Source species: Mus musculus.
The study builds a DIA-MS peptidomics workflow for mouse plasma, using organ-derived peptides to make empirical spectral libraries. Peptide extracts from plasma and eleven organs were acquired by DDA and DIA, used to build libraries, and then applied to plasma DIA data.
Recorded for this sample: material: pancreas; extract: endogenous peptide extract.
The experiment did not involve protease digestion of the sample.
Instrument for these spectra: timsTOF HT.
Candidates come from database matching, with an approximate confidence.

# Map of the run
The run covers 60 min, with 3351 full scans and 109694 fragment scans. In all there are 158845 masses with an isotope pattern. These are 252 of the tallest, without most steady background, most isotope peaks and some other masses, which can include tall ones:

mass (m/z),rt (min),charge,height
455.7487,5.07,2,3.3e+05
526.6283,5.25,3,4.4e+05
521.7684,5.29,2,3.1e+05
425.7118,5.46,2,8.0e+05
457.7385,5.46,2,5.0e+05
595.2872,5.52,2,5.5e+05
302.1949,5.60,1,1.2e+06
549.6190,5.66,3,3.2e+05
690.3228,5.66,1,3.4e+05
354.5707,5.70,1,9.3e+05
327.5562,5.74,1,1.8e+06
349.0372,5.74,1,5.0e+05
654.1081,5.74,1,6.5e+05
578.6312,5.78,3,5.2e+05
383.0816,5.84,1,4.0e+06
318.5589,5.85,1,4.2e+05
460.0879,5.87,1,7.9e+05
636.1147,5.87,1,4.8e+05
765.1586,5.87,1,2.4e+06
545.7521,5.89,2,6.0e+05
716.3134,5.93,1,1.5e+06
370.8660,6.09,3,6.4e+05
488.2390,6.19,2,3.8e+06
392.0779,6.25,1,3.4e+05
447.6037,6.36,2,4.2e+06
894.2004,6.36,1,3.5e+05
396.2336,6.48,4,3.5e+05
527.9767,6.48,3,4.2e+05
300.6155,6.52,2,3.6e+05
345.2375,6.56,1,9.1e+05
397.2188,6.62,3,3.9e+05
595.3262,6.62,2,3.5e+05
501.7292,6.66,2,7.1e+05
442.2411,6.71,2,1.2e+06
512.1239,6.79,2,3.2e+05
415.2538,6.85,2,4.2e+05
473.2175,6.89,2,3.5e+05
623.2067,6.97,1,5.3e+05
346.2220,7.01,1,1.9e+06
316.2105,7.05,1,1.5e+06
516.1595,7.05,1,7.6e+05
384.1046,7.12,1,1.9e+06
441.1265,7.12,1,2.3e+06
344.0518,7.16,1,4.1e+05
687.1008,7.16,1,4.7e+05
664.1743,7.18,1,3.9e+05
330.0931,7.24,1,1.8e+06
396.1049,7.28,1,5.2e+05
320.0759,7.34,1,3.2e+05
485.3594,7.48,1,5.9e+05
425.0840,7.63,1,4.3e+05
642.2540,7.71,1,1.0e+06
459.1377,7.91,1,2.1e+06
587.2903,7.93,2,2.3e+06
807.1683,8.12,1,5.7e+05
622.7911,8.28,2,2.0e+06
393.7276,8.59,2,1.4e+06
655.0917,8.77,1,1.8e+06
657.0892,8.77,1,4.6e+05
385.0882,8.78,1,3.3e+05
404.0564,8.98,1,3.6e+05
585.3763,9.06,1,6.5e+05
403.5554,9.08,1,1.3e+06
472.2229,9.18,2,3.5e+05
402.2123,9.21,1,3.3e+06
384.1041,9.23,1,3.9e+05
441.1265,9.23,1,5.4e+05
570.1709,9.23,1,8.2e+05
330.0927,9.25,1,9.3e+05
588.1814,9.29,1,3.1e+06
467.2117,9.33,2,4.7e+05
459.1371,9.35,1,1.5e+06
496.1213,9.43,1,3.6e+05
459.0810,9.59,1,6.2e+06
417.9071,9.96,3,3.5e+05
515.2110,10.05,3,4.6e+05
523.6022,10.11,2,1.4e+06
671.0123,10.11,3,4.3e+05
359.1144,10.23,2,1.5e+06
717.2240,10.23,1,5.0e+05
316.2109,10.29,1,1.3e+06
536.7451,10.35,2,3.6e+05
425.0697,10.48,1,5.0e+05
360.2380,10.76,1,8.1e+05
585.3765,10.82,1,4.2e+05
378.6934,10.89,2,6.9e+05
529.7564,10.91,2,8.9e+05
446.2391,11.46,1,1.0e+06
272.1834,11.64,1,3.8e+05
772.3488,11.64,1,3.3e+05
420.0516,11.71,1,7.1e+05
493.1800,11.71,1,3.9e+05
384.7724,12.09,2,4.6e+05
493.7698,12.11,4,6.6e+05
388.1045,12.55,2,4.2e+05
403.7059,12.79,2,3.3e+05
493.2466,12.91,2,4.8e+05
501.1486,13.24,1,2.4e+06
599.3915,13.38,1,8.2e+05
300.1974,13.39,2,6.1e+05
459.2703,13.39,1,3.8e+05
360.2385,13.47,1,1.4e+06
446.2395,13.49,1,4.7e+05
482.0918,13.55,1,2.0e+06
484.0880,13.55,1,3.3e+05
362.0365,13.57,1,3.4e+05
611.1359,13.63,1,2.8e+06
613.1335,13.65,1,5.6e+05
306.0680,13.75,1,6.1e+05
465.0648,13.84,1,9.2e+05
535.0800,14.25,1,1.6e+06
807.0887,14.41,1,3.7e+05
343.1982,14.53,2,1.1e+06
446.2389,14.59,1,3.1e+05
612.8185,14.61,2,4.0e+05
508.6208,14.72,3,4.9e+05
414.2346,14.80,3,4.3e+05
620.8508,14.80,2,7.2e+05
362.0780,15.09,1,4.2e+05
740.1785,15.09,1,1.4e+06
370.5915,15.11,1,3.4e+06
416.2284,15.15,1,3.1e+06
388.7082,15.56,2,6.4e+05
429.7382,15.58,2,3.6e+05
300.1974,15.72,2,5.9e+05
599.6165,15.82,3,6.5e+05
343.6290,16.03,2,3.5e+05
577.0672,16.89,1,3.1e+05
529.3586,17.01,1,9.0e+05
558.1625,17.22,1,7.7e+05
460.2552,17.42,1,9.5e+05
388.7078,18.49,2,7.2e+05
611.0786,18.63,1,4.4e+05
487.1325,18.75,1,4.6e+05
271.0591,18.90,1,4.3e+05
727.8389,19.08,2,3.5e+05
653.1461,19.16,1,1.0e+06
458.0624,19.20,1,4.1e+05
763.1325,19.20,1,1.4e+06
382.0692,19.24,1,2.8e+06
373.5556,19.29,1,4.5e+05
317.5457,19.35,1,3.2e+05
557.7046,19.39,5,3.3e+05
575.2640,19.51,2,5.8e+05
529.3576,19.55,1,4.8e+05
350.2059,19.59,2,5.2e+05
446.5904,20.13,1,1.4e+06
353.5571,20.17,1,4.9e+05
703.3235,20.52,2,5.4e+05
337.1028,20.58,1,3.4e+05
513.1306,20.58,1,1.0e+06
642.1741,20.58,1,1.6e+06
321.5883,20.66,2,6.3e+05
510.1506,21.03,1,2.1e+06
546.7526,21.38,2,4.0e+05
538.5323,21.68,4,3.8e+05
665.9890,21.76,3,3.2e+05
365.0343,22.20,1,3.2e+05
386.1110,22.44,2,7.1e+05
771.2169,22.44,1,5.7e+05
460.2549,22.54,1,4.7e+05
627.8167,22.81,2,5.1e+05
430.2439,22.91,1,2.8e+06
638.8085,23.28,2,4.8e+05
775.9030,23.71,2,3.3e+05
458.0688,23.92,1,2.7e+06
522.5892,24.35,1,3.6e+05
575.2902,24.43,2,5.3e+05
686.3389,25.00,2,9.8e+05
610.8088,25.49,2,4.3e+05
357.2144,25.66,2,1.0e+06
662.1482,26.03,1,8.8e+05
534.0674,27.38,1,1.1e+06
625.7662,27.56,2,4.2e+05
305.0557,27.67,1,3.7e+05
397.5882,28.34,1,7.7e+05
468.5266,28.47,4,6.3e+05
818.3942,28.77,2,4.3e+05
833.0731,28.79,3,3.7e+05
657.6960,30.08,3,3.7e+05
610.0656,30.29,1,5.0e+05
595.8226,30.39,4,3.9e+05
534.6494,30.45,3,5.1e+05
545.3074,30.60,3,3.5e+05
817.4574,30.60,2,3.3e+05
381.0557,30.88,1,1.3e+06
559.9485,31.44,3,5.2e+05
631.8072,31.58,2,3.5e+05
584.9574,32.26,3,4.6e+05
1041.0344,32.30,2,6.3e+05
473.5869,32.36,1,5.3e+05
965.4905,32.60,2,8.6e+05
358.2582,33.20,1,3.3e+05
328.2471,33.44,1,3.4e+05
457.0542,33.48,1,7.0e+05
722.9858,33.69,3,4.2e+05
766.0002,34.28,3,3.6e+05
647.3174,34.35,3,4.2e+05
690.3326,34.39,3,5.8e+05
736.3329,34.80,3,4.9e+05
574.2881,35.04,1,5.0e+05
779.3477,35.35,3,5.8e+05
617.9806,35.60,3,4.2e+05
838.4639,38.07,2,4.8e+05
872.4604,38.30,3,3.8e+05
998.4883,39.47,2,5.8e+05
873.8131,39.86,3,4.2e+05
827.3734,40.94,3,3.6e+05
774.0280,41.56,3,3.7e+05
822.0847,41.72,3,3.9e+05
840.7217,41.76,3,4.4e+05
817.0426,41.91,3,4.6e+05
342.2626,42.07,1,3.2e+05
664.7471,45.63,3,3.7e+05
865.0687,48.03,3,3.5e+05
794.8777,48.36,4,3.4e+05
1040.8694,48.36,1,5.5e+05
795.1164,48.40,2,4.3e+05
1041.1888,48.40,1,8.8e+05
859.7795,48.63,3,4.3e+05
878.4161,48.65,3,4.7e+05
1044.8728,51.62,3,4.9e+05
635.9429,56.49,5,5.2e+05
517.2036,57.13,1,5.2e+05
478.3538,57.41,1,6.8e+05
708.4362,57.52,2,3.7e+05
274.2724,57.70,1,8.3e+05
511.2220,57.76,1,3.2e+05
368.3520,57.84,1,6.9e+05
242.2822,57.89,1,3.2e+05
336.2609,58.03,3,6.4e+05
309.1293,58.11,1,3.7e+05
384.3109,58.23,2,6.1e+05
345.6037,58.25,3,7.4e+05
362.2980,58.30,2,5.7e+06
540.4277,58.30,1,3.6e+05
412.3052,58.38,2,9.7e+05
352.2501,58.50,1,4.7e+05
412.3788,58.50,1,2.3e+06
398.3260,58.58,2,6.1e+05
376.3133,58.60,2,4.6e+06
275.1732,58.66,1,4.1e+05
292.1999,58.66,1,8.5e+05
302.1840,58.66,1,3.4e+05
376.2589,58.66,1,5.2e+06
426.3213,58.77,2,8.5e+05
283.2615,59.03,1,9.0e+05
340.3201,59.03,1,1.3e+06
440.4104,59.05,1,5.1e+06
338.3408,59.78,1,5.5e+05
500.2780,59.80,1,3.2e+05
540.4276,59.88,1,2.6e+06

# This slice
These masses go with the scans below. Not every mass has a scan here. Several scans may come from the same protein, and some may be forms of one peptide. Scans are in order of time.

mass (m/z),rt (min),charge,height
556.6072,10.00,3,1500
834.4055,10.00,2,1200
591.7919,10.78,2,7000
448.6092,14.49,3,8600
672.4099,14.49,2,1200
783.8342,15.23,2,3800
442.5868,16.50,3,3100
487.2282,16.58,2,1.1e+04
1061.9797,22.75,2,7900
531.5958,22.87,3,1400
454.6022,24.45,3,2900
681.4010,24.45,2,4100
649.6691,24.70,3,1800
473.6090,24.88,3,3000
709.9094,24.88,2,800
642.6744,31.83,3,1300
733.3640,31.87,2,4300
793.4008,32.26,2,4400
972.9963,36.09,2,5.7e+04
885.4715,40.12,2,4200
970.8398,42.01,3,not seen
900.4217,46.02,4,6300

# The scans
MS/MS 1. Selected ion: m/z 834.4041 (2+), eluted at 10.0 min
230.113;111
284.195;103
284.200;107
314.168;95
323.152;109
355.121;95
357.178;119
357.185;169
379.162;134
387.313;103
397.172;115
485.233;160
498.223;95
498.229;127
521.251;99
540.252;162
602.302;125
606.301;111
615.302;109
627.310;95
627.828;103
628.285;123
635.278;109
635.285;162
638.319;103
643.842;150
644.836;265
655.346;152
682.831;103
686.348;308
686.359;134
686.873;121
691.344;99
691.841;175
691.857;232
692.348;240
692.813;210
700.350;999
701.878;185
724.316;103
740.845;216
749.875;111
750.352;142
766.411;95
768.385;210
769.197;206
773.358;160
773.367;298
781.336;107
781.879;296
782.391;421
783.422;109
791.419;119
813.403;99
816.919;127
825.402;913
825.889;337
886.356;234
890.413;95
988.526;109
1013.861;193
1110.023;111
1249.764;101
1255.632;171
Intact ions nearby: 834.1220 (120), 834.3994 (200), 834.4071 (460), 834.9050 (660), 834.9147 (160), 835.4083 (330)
Interpretation: AVLENQKYSHTQYS
Reliability: 99%
Lower-ranked matches: none
From: Protein CDV3 (Cdv3, Q4VAA2)
Annotated peaks:
700.350  b12(2+)
825.402  precursor-18(2+)
825.889  precursor-17(2+)
773.367  b13-17(2+)
781.879  b13(2+)
692.348  b12-17(2+) isotope
740.845  y12-17(2+)
692.813  y11(2+)
691.841  b12-17(2+)
485.233  internal-LENQ
655.346  b6
379.162  y3-18
498.229  y8-18(2+)
628.285  y10(2+)
357.178  internal-LEN
397.172  y3
230.113  internal-TQ
635.278  y5
783.422  b7
284.195  b3
638.319  b6-17
691.344  b12-18(2+)
498.223  y4
627.310  b11-18(2+)
766.411  b7-17

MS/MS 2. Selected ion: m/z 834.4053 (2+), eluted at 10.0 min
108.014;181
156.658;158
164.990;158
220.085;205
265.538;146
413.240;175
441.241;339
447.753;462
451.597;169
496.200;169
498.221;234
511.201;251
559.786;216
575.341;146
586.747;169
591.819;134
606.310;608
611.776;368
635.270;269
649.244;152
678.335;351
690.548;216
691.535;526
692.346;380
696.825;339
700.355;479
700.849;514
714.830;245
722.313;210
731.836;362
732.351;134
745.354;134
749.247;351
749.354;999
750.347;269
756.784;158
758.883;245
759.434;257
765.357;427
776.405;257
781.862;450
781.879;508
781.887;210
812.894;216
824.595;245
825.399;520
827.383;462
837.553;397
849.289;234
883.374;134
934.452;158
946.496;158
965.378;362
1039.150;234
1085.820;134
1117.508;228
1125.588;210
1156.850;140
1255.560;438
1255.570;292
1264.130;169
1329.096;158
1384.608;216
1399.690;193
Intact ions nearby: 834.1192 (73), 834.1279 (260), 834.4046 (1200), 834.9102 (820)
Same precursor as scan 1 and at about the same time. Recurring here: scan 1's b12(2+), b13(2+), y4 and y5.
Interpretation: AVLENQKYSHTQYS
Reliability: 99%
Lower-ranked matches: none
From: Protein CDV3 (Cdv3, Q4VAA2)
Annotated peaks:
749.354  y12(2+)
825.399  precursor-18(2+)
700.355  b12(2+)
1255.570  y10
635.270  y5
498.221  y4
1384.608  y11
722.313  y6
781.887  b13(2+)
1399.690  b12
413.240  b4
946.496  b8

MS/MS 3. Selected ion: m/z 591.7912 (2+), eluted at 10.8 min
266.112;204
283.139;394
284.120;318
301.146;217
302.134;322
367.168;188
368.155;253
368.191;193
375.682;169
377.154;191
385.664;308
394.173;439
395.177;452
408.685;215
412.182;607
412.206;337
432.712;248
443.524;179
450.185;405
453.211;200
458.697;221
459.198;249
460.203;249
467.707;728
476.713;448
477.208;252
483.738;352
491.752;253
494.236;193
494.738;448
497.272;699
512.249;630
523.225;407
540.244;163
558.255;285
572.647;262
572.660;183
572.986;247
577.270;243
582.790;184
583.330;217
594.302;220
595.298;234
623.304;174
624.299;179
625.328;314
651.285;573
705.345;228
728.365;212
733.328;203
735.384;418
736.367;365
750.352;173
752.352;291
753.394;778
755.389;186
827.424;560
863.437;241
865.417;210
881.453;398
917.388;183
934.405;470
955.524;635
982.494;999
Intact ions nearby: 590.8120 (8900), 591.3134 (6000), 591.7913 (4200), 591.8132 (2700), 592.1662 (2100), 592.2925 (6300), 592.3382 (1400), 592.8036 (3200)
Interpretation: EATQQQHEVL
Reliability: 99%
Lower-ranked matches: none
From: Desmin (Des, P31001)
Annotated peaks:
982.494  y8
753.394  y6
467.707  b8-18(2+)
497.272  y4
412.182  b7(2+)
934.405  b8-18
476.713  b8(2+)
735.384  y6-18
523.225  internal-QQHE
881.453  y7
736.367  y6-17
302.134  b3
284.120  b3-18
625.328  y5
558.255  b5
491.752  y8(2+)
432.712  y7-17(2+)
863.437  y7-18
368.191  y6-18(2+)
494.236  internal-QHEV
582.790  precursor-18(2+)
540.244  b5-18

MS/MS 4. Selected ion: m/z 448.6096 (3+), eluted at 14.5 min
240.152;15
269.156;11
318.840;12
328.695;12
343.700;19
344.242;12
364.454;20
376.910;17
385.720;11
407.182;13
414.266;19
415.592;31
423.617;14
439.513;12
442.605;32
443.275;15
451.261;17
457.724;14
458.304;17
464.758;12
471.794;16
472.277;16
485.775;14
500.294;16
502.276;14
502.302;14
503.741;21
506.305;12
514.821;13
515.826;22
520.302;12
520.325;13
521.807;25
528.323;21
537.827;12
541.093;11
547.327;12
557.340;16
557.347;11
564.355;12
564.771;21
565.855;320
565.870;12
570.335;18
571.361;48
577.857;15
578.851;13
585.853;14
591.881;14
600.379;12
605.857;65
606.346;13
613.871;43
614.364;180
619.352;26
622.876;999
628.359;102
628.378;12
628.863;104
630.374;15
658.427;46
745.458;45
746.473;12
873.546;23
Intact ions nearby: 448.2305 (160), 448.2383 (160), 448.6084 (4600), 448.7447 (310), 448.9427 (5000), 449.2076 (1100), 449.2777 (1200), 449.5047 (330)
Interpretation: VNTRKSSLRLLG
Reliability: 99%
Lower-ranked matches: none
From: ATPase family, AAA domain containing 2B (Atad2b, E9Q166)
Annotated peaks:
622.876  y11(2+)
565.855  y10(2+)
614.364  y11-17(2+)
658.427  y6
745.458  y7
613.871  y11-18(2+)
442.605  precursor-18(3+)
521.807  b9(2+)
873.546  y8
343.700  b6(2+)
458.304  y4
557.340  y10-17(2+)
500.294  internal-NTRK

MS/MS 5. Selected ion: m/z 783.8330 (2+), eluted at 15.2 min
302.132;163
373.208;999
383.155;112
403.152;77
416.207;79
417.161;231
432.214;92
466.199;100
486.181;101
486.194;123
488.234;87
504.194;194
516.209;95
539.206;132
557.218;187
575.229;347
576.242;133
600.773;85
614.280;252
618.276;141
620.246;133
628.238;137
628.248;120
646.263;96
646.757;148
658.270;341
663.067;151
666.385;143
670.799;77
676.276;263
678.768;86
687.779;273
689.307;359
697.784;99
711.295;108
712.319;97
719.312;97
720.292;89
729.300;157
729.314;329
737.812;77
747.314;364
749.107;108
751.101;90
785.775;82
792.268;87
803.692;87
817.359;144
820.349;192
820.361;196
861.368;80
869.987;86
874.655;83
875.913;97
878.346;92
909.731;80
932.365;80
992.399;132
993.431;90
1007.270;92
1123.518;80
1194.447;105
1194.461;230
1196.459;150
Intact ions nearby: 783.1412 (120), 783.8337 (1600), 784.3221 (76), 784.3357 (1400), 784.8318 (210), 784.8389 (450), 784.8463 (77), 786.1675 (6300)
Interpretation: TAEDSATAMNSDPTVG
Reliability: 99%
Lower-ranked matches: none
From: RNA-binding protein 47 (Rbm47, Q91WT8)
Annotated peaks:
373.208  y4
747.314  b8
689.307  y7
575.229  b6
658.270  b7-18
676.276  b7
417.161  b4
1194.461  b12
504.194  b5
820.349  y8
557.218  b6-18
302.132  b3
729.300  b8-18
992.399  b10
486.181  b5-18
488.234  y5

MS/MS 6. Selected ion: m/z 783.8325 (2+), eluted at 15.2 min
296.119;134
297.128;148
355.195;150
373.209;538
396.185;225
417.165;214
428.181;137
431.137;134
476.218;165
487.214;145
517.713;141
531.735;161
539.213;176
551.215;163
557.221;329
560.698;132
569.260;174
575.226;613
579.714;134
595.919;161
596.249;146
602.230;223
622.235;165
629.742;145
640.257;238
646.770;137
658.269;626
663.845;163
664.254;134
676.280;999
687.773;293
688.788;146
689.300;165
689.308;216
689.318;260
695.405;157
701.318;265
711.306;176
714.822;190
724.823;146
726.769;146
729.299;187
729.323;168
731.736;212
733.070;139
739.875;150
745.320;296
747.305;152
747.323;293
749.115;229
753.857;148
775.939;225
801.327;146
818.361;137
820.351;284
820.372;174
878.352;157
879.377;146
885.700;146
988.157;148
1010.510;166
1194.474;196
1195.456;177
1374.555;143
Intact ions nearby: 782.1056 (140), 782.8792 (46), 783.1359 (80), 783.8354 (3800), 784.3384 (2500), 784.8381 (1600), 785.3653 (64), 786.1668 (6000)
The same precursor as scan 5 and at about the same time. The peaks in common include scan 5's b4, b6, b7, b8, b12, y4, y7 and y8.
Interpretation: TAEDSATAMNSDPTVG
Reliability: 90%
Lower-ranked matches: none
From: RNA-binding protein 47 (Rbm47, Q91WT8)
Annotated peaks:
676.280  b7
658.269  b7-18
575.226  b6
373.209  y4
557.221  b6-18
747.323  b8
820.351  y8
689.308  y7
417.165  b4
1194.474  b12
729.299  b8-18
878.352  b9
355.195  y4-18
1374.555  b14-18

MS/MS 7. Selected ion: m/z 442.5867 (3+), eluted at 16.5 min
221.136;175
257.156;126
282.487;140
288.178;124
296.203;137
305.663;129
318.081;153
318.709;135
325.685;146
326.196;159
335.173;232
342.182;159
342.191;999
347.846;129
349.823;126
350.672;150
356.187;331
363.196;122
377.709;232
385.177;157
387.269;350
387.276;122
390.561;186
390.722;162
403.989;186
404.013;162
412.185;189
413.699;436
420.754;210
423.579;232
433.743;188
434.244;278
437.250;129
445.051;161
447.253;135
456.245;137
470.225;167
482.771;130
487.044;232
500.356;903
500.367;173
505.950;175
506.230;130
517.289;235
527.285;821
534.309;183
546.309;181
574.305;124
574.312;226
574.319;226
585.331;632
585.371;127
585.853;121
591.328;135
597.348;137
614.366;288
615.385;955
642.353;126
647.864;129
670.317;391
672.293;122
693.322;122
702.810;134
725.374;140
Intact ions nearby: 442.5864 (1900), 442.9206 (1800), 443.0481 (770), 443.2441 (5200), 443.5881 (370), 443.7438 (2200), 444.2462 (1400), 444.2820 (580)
Interpretation: GVFRGGHDILVR
Reliability: 99%
Lower-ranked matches: none
From: Coatomer subunit gamma-1 (Copg1, Q9QZE5)
Annotated peaks:
615.385  y5
500.356  y4
585.331  y10(2+)
413.699  b8(2+)
387.269  y3
356.187  b7(2+)
517.289  b5
423.579  y11(3+)
574.312  b6
433.743  y8(2+)
257.156  y2-17

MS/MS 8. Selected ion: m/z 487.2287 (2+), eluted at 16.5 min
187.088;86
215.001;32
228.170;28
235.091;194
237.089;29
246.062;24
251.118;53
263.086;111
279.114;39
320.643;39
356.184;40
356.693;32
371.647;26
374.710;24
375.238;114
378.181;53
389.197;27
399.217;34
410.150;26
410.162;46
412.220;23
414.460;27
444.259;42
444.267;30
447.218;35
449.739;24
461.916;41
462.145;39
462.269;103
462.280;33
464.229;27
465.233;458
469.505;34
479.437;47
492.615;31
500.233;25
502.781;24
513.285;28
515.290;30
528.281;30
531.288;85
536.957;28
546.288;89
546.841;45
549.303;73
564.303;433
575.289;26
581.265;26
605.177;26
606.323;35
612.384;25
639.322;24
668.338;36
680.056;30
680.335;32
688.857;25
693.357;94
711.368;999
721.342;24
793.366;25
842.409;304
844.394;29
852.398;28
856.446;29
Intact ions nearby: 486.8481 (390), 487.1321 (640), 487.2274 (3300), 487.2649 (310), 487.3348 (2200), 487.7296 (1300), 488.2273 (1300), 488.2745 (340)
Interpretation: MMFVKSSGS
Reliability: 99%
Lower-ranked matches: none
From: Small acidic protein (Smap, Q9R0P4)
Annotated peaks:
711.368  y7
465.233  y5
564.303  y6
842.409  y8
235.091  a2
375.238  internal-FVK
263.086  b2
462.269  internal-FVKS
693.357  y7-18
546.288  y6-18
410.162  b3
356.184  y7(2+)
279.114  internal-MF
447.218  y5-18
228.170  internal-VK
793.366  b7-18

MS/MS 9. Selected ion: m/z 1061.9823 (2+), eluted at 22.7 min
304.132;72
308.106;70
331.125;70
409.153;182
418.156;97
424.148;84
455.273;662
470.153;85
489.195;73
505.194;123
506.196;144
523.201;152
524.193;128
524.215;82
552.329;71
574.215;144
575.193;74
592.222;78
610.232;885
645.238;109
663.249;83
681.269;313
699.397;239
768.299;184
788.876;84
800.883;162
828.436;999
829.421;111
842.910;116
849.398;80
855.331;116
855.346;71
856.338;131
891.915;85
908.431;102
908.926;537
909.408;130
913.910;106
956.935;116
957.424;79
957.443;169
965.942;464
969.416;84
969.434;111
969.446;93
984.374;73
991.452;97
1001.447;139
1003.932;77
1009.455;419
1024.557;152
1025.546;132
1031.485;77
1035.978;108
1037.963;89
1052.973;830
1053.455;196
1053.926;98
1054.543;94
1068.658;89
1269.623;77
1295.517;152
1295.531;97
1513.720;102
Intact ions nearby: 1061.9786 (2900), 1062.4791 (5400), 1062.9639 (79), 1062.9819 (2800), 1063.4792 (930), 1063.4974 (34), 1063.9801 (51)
Interpretation: ANLRPFEPVDESSASNTDSS
Reliability: 99%
Lower-ranked matches: none
From: Vitamin K-dependent gamma-carboxylase (Ggcx, Q9QYC7)
Annotated peaks:
828.436  b7
610.232  y6
1052.973  precursor-18(2+)
455.273  b4
965.942  b18(2+)
1009.455  b19(2+)
681.269  y7
699.397  b6
1053.455  precursor-17(2+)
768.299  y8
409.153  y4
957.443  b18-18(2+) isotope
800.883  b15(2+)
523.201  y5
1024.557  b9
1295.517  y13
505.194  y5-18
855.331  y9
956.935  b18-18(2+)
969.434  y18(2+)
908.431  b17(2+)
1513.720  b14
418.156  internal-SNTD
663.249  y7-18
849.398  b16-17(2+)
957.424  b18-17(2+)
592.222  y6-18
984.374  y10
552.329  b5
308.106  y3
331.125  internal-NTD

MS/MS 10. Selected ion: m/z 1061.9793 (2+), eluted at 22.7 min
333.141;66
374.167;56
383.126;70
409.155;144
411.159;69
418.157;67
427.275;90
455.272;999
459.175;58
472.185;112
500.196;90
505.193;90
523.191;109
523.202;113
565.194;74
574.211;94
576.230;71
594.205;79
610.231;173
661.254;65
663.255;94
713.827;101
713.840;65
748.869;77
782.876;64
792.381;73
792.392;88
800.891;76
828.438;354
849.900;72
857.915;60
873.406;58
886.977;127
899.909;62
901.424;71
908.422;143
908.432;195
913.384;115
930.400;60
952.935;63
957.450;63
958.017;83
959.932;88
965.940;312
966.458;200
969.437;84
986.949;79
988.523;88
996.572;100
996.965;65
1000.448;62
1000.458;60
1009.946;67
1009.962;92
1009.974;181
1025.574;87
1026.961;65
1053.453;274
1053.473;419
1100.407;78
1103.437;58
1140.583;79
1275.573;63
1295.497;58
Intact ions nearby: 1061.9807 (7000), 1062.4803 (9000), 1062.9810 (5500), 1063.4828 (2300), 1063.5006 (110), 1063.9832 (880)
Same precursor as scan 9 and at about the same time. Recurring here: scan 9's b7, b15(2+), b17(2+), b18(2+), y4, y5, y6 and y18(2+).
Interpretation: ANLRPFEPVDESSASNTDSS
Reliability: 90%
Lower-ranked matches: none
From: Vitamin K-dependent gamma-carboxylase (Ggcx, Q9QYC7)
Annotated peaks:
455.272  b4
1053.473  precursor-17(2+)
828.438  b7
965.940  b18(2+)
908.432  b17(2+)
610.231  y6
409.155  y4
523.202  y5
663.255  y7-18
427.275  a4
505.193  y5-18
969.437  y18(2+)
748.869  b14-17(2+)
800.891  b15(2+)
792.381  b15-17(2+)
418.157  internal-SNTD
333.141  internal-SSAS
899.909  b17-17(2+)
857.915  b16(2+)
1000.458  b19-18(2+)
374.167  internal-ASNT

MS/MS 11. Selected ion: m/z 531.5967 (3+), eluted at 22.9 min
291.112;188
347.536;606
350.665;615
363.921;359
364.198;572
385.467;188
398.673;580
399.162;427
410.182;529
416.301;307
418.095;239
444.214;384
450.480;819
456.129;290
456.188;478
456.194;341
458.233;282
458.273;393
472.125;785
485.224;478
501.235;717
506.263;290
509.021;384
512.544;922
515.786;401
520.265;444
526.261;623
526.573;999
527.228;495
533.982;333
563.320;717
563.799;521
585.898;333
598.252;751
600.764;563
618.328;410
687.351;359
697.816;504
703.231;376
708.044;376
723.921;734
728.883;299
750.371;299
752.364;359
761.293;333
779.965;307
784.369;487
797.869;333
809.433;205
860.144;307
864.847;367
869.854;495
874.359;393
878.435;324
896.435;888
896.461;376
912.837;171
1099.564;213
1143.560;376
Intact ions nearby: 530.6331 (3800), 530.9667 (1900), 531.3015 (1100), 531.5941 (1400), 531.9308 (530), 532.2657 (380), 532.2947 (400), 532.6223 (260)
Interpretation: KLQEYFSVAAGAGDH
Reliability: 90%
Lower-ranked matches: none
From: Inosine triphosphate pyrophosphatase (Itpa, Q9D892)
Annotated peaks:
527.228  y6
784.369  y9
456.188  y5
399.162  y4
896.461  b7
809.433  b6

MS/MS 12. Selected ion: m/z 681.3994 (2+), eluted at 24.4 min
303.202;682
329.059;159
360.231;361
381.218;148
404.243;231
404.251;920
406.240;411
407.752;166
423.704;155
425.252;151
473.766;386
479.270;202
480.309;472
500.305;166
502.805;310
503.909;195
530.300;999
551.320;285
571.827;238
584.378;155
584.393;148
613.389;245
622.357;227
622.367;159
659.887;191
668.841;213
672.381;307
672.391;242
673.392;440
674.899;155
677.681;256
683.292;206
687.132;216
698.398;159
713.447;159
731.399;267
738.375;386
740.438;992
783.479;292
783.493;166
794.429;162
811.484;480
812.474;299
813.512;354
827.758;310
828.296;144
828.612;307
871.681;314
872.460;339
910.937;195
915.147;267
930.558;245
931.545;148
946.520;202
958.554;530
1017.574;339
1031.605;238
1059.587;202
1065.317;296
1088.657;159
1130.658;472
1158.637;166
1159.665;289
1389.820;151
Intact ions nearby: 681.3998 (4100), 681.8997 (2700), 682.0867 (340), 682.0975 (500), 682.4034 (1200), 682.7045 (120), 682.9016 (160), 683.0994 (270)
Interpretation: RAITGIQAFTVGK
Reliability: 90%
Lower-ranked matches: none
From: Glutaryl-CoA dehydrogenase, mitochondrial (Gcdh, Q60759)
Annotated peaks:
530.300  b10(2+)
740.438  b7
404.251  y4
303.202  y3
958.554  b9
811.484  b8
406.240  b8(2+)
783.479  a8
551.320  y5
672.391  precursor-18(2+)
1031.605  a10
622.357  y6
1059.587  b10
425.252  b4-17

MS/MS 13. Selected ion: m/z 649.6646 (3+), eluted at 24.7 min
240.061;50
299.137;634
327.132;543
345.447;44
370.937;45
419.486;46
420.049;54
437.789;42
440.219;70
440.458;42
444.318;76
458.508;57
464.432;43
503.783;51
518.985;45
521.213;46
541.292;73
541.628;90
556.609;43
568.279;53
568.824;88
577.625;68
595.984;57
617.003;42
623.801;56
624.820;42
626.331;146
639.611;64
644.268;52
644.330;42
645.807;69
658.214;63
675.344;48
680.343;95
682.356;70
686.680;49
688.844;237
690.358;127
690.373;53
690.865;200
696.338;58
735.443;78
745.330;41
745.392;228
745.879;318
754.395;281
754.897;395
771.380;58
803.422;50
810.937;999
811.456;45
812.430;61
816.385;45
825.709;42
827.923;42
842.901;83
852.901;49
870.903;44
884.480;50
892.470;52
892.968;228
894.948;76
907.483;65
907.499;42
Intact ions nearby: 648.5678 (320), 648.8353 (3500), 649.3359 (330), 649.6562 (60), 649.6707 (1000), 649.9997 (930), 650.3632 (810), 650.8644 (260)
Interpretation: YYIQQDTKGDYQKALL
Reliability: 99%
Lower-ranked matches: none
From: Annexin A2 (Anxa2, P07356)
Annotated peaks:
810.937  y14(2+)
299.137  a2
327.132  b2
754.897  y13(2+) isotope
745.879  y13-17(2+)
754.395  y13(2+)
745.392  y13-18(2+)
690.865  y12(2+) isotope
626.331  y11(2+)
690.358  y12(2+)
568.824  y10(2+)
842.901  b14-18(2+)
735.443  y6
444.318  y4
440.219  b3
907.483  y8
696.338  b5
568.279  b4
892.470  y15(2+)
816.385  b13(2+)

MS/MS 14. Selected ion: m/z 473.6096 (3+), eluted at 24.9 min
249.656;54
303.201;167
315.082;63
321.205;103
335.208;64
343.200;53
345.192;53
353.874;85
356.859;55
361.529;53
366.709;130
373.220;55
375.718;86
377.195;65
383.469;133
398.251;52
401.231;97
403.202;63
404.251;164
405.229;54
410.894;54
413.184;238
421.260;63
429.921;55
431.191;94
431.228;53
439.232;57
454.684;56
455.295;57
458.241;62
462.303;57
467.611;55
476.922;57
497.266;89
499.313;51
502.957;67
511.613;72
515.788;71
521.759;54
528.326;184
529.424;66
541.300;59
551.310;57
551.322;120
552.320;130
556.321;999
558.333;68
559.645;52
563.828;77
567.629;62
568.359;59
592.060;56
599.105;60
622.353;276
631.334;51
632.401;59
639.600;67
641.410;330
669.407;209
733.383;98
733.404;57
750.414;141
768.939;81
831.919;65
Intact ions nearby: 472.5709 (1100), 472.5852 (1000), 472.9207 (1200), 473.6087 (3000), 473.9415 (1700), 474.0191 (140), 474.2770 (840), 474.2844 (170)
Against scan 12, the neutral mass is about 57.02 Da heavier. The peaks in common include scan 12's y3, y4, y5 and y6.
Interpretation: GRAITGIQAFTVGK
Reliability: 99%
Lower-ranked matches: none
From: Glutaryl-CoA dehydrogenase, mitochondrial (Gcdh, Q60759)
Annotated peaks:
556.321  b6
641.410  a7
622.353  y6
669.407  b7
528.326  a6
303.201  y3
404.251  y4
750.414  y7
366.709  y7-18(2+)
551.322  y5
733.383  y7-17
375.718  y7(2+)
335.208  b7(2+)
467.611  precursor-18(3+)
343.200  internal-AITG
398.251  b4

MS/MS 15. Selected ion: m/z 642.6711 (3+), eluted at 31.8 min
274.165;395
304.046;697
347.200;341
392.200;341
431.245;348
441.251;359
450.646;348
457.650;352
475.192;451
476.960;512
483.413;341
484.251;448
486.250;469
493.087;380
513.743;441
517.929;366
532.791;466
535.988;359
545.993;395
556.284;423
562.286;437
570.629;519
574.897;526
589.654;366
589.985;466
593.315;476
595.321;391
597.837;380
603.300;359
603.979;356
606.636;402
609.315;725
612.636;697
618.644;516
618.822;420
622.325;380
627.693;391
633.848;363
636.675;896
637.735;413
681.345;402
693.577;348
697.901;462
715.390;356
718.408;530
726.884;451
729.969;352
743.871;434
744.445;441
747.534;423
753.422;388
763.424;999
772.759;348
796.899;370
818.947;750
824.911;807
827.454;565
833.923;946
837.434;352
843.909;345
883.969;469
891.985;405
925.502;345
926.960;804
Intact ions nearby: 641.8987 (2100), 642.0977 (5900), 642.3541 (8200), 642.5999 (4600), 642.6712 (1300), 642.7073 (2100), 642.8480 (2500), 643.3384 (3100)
Interpretation: none found

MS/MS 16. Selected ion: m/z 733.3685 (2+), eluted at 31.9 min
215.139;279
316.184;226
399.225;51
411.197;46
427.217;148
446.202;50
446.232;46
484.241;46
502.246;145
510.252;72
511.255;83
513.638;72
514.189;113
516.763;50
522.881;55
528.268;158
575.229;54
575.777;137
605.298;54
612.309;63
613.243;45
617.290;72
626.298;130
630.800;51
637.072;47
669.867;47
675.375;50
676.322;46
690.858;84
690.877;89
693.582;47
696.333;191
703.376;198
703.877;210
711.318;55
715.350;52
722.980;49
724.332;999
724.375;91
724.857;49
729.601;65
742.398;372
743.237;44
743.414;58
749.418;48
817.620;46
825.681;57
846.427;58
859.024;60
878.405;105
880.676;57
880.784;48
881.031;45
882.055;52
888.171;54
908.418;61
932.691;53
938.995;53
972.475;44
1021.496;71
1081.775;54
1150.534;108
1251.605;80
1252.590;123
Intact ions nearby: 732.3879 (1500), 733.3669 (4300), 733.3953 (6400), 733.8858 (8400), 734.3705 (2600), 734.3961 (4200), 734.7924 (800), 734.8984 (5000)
Interpretation: SHSDSPLPSLETPV
Reliability: 90%
Lower-ranked matches: none
From: Plasma membrane calcium-transporting ATPase 4 (Atp2b4, Q6Q477)
Annotated peaks:
724.332  b7
742.398  y7
215.139  y2
316.184  y3
696.333  a7
528.268  internal-PSLET
427.217  y4-18
502.246  b10-18(2+)
575.777  b11(2+)
626.298  b12(2+)
514.189  b5
1150.534  b11
724.375  y7-18
511.255  b10(2+)
1251.605  b12
617.290  b12-18(2+)
1021.496  b10
908.418  b9
724.857  precursor-17(2+)
411.197  b8(2+)

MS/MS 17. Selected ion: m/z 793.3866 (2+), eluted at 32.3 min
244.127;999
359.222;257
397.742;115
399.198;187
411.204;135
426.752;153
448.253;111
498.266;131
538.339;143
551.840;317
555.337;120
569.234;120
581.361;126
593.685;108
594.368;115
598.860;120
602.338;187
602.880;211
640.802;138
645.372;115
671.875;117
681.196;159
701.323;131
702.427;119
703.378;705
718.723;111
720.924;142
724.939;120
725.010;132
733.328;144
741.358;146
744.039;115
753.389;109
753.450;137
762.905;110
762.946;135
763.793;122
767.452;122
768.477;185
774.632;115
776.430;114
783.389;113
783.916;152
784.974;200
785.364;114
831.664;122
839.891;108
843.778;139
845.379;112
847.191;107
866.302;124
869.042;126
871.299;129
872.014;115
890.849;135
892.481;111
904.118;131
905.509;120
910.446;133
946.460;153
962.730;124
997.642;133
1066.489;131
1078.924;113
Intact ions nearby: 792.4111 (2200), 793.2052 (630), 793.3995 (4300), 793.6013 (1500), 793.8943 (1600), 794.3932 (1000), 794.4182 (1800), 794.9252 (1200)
Interpretation: NAAAAVYGGYAGYIPQ
Reliability: 90%
Lower-ranked matches: none
From: RNA-binding protein 47 (Rbm47, Q91WT8)
Annotated peaks:
244.127  y2
399.198  b5
498.266  b6
701.323  b8-17
1066.489  b12

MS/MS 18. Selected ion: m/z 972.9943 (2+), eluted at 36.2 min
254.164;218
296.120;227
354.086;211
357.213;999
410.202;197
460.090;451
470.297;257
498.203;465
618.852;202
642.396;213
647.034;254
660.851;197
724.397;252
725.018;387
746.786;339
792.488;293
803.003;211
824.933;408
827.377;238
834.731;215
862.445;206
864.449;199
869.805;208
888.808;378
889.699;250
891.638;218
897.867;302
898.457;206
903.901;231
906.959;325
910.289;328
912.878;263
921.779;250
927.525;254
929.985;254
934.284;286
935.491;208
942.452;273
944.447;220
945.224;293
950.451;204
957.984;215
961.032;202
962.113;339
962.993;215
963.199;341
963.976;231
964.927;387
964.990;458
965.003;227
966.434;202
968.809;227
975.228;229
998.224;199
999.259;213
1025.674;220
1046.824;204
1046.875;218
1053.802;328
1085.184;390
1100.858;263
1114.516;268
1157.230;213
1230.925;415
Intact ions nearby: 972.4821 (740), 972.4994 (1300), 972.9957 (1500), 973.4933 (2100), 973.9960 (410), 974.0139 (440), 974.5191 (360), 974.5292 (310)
Interpretation: none found

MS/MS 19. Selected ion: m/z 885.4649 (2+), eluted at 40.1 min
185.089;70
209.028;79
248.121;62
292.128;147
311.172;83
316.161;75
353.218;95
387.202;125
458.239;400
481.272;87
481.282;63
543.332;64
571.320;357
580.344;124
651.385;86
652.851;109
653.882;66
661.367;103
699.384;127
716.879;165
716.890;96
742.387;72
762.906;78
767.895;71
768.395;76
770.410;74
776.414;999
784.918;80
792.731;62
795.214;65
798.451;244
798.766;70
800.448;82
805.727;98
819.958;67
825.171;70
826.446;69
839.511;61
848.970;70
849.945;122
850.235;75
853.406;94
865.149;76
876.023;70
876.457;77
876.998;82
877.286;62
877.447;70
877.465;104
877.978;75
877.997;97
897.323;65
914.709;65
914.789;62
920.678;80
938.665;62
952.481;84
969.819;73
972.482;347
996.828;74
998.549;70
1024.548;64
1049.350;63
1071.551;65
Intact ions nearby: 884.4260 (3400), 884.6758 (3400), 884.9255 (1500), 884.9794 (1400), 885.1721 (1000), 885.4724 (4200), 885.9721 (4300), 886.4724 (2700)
Interpretation: AFPAALQVPIHDVYQT
Reliability: 99%
Lower-ranked matches: none
From: RNA-binding protein 47 (Rbm47, Q91WT8)
Annotated peaks:
776.414  y14(2+)
458.239  b5
571.320  b6
972.482  y8
798.451  b8
292.128  internal-YQ
699.384  b7
387.202  b4
580.344  internal-PAALQV
849.945  y15(2+)
353.218  internal-PAAL
876.457  precursor-18(2+)
768.395  y14-17(2+) isotope
316.161  b3
767.895  y14-17(2+)
1071.551  y9
543.332  a6
248.121  y2

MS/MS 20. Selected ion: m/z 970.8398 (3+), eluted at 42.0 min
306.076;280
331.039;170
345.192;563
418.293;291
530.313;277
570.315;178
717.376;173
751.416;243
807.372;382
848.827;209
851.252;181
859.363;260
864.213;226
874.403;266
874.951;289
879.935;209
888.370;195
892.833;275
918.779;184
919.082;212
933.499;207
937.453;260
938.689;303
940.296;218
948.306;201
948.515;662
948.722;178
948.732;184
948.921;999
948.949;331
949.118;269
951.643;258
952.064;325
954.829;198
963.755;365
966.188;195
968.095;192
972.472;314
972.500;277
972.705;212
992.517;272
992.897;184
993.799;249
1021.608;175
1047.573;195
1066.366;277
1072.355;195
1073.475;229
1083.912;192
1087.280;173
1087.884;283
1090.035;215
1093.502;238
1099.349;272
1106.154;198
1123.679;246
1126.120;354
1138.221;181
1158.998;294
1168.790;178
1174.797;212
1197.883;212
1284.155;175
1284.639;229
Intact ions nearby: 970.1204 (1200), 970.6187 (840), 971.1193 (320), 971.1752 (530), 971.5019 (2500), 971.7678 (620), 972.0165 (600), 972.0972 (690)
Interpretation: none found

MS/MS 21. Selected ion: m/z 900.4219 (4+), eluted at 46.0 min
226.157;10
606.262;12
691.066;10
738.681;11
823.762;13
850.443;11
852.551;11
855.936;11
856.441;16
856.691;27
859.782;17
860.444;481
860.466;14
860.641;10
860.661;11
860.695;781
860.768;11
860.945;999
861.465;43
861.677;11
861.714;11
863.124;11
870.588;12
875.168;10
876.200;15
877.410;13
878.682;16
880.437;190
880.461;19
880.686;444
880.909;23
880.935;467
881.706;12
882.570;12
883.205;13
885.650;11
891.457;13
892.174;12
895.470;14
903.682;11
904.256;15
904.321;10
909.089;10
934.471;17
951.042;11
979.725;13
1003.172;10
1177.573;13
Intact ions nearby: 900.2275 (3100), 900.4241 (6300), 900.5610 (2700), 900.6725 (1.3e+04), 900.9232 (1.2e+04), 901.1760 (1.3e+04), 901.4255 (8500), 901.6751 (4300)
Interpretation: unassigned

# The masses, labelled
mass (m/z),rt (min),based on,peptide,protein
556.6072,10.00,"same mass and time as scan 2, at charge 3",AVLENQKYSHTQYS,Cdv3
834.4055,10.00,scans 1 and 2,AVLENQKYSHTQYS,Cdv3
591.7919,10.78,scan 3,EATQQQHEVL,Des
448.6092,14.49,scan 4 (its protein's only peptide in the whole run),VNTRKSSLRLLG,Atad2b (rests on one peptide)
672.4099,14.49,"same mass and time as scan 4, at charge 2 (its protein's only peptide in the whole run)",VNTRKSSLRLLG,Atad2b (rests on one peptide)
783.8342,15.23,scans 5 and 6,TAEDSATAMNSDPTVG,Rbm47
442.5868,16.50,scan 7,GVFRGGHDILVR,Copg1
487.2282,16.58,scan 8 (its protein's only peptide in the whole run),MMFVKSSGS,Smap (rests on one peptide)
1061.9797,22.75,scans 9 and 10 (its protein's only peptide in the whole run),ANLRPFEPVDESSASNTDSS,Ggcx (rests on one peptide)
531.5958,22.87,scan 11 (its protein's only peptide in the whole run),KLQEYFSVAAGAGDH,Itpa (rests on one peptide)
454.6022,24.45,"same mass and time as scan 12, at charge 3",RAITGIQAFTVGK,Gcdh
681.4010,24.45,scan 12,RAITGIQAFTVGK,Gcdh
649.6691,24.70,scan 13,YYIQQDTKGDYQKALL,Anxa2
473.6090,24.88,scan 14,GRAITGIQAFTVGK,Gcdh
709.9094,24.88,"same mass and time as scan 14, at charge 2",GRAITGIQAFTVGK,Gcdh
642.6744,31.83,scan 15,unlabelled,-
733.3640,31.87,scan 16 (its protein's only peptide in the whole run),SHSDSPLPSLETPV,Atp2b4 (rests on one peptide)
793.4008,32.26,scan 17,NAAAAVYGGYAGYIPQ,Rbm47
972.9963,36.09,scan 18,unlabelled,-
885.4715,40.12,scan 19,AFPAALQVPIHDVYQT,Rbm47
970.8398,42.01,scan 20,unlabelled,-
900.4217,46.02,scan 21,unlabelled,-

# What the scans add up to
- Scans 5, 6, 17 and 19: 3 peptides of RNA-binding protein 47 (Rbm47, Q91WT8). These scans cover residues 2-17 and 558-589 of its 590 residues.
- Scans 12 and 14: 2 peptides of Glutaryl-CoA dehydrogenase, mitochondrial (Gcdh, Q60759). These scans cover residues 425-438 of its 438 residues.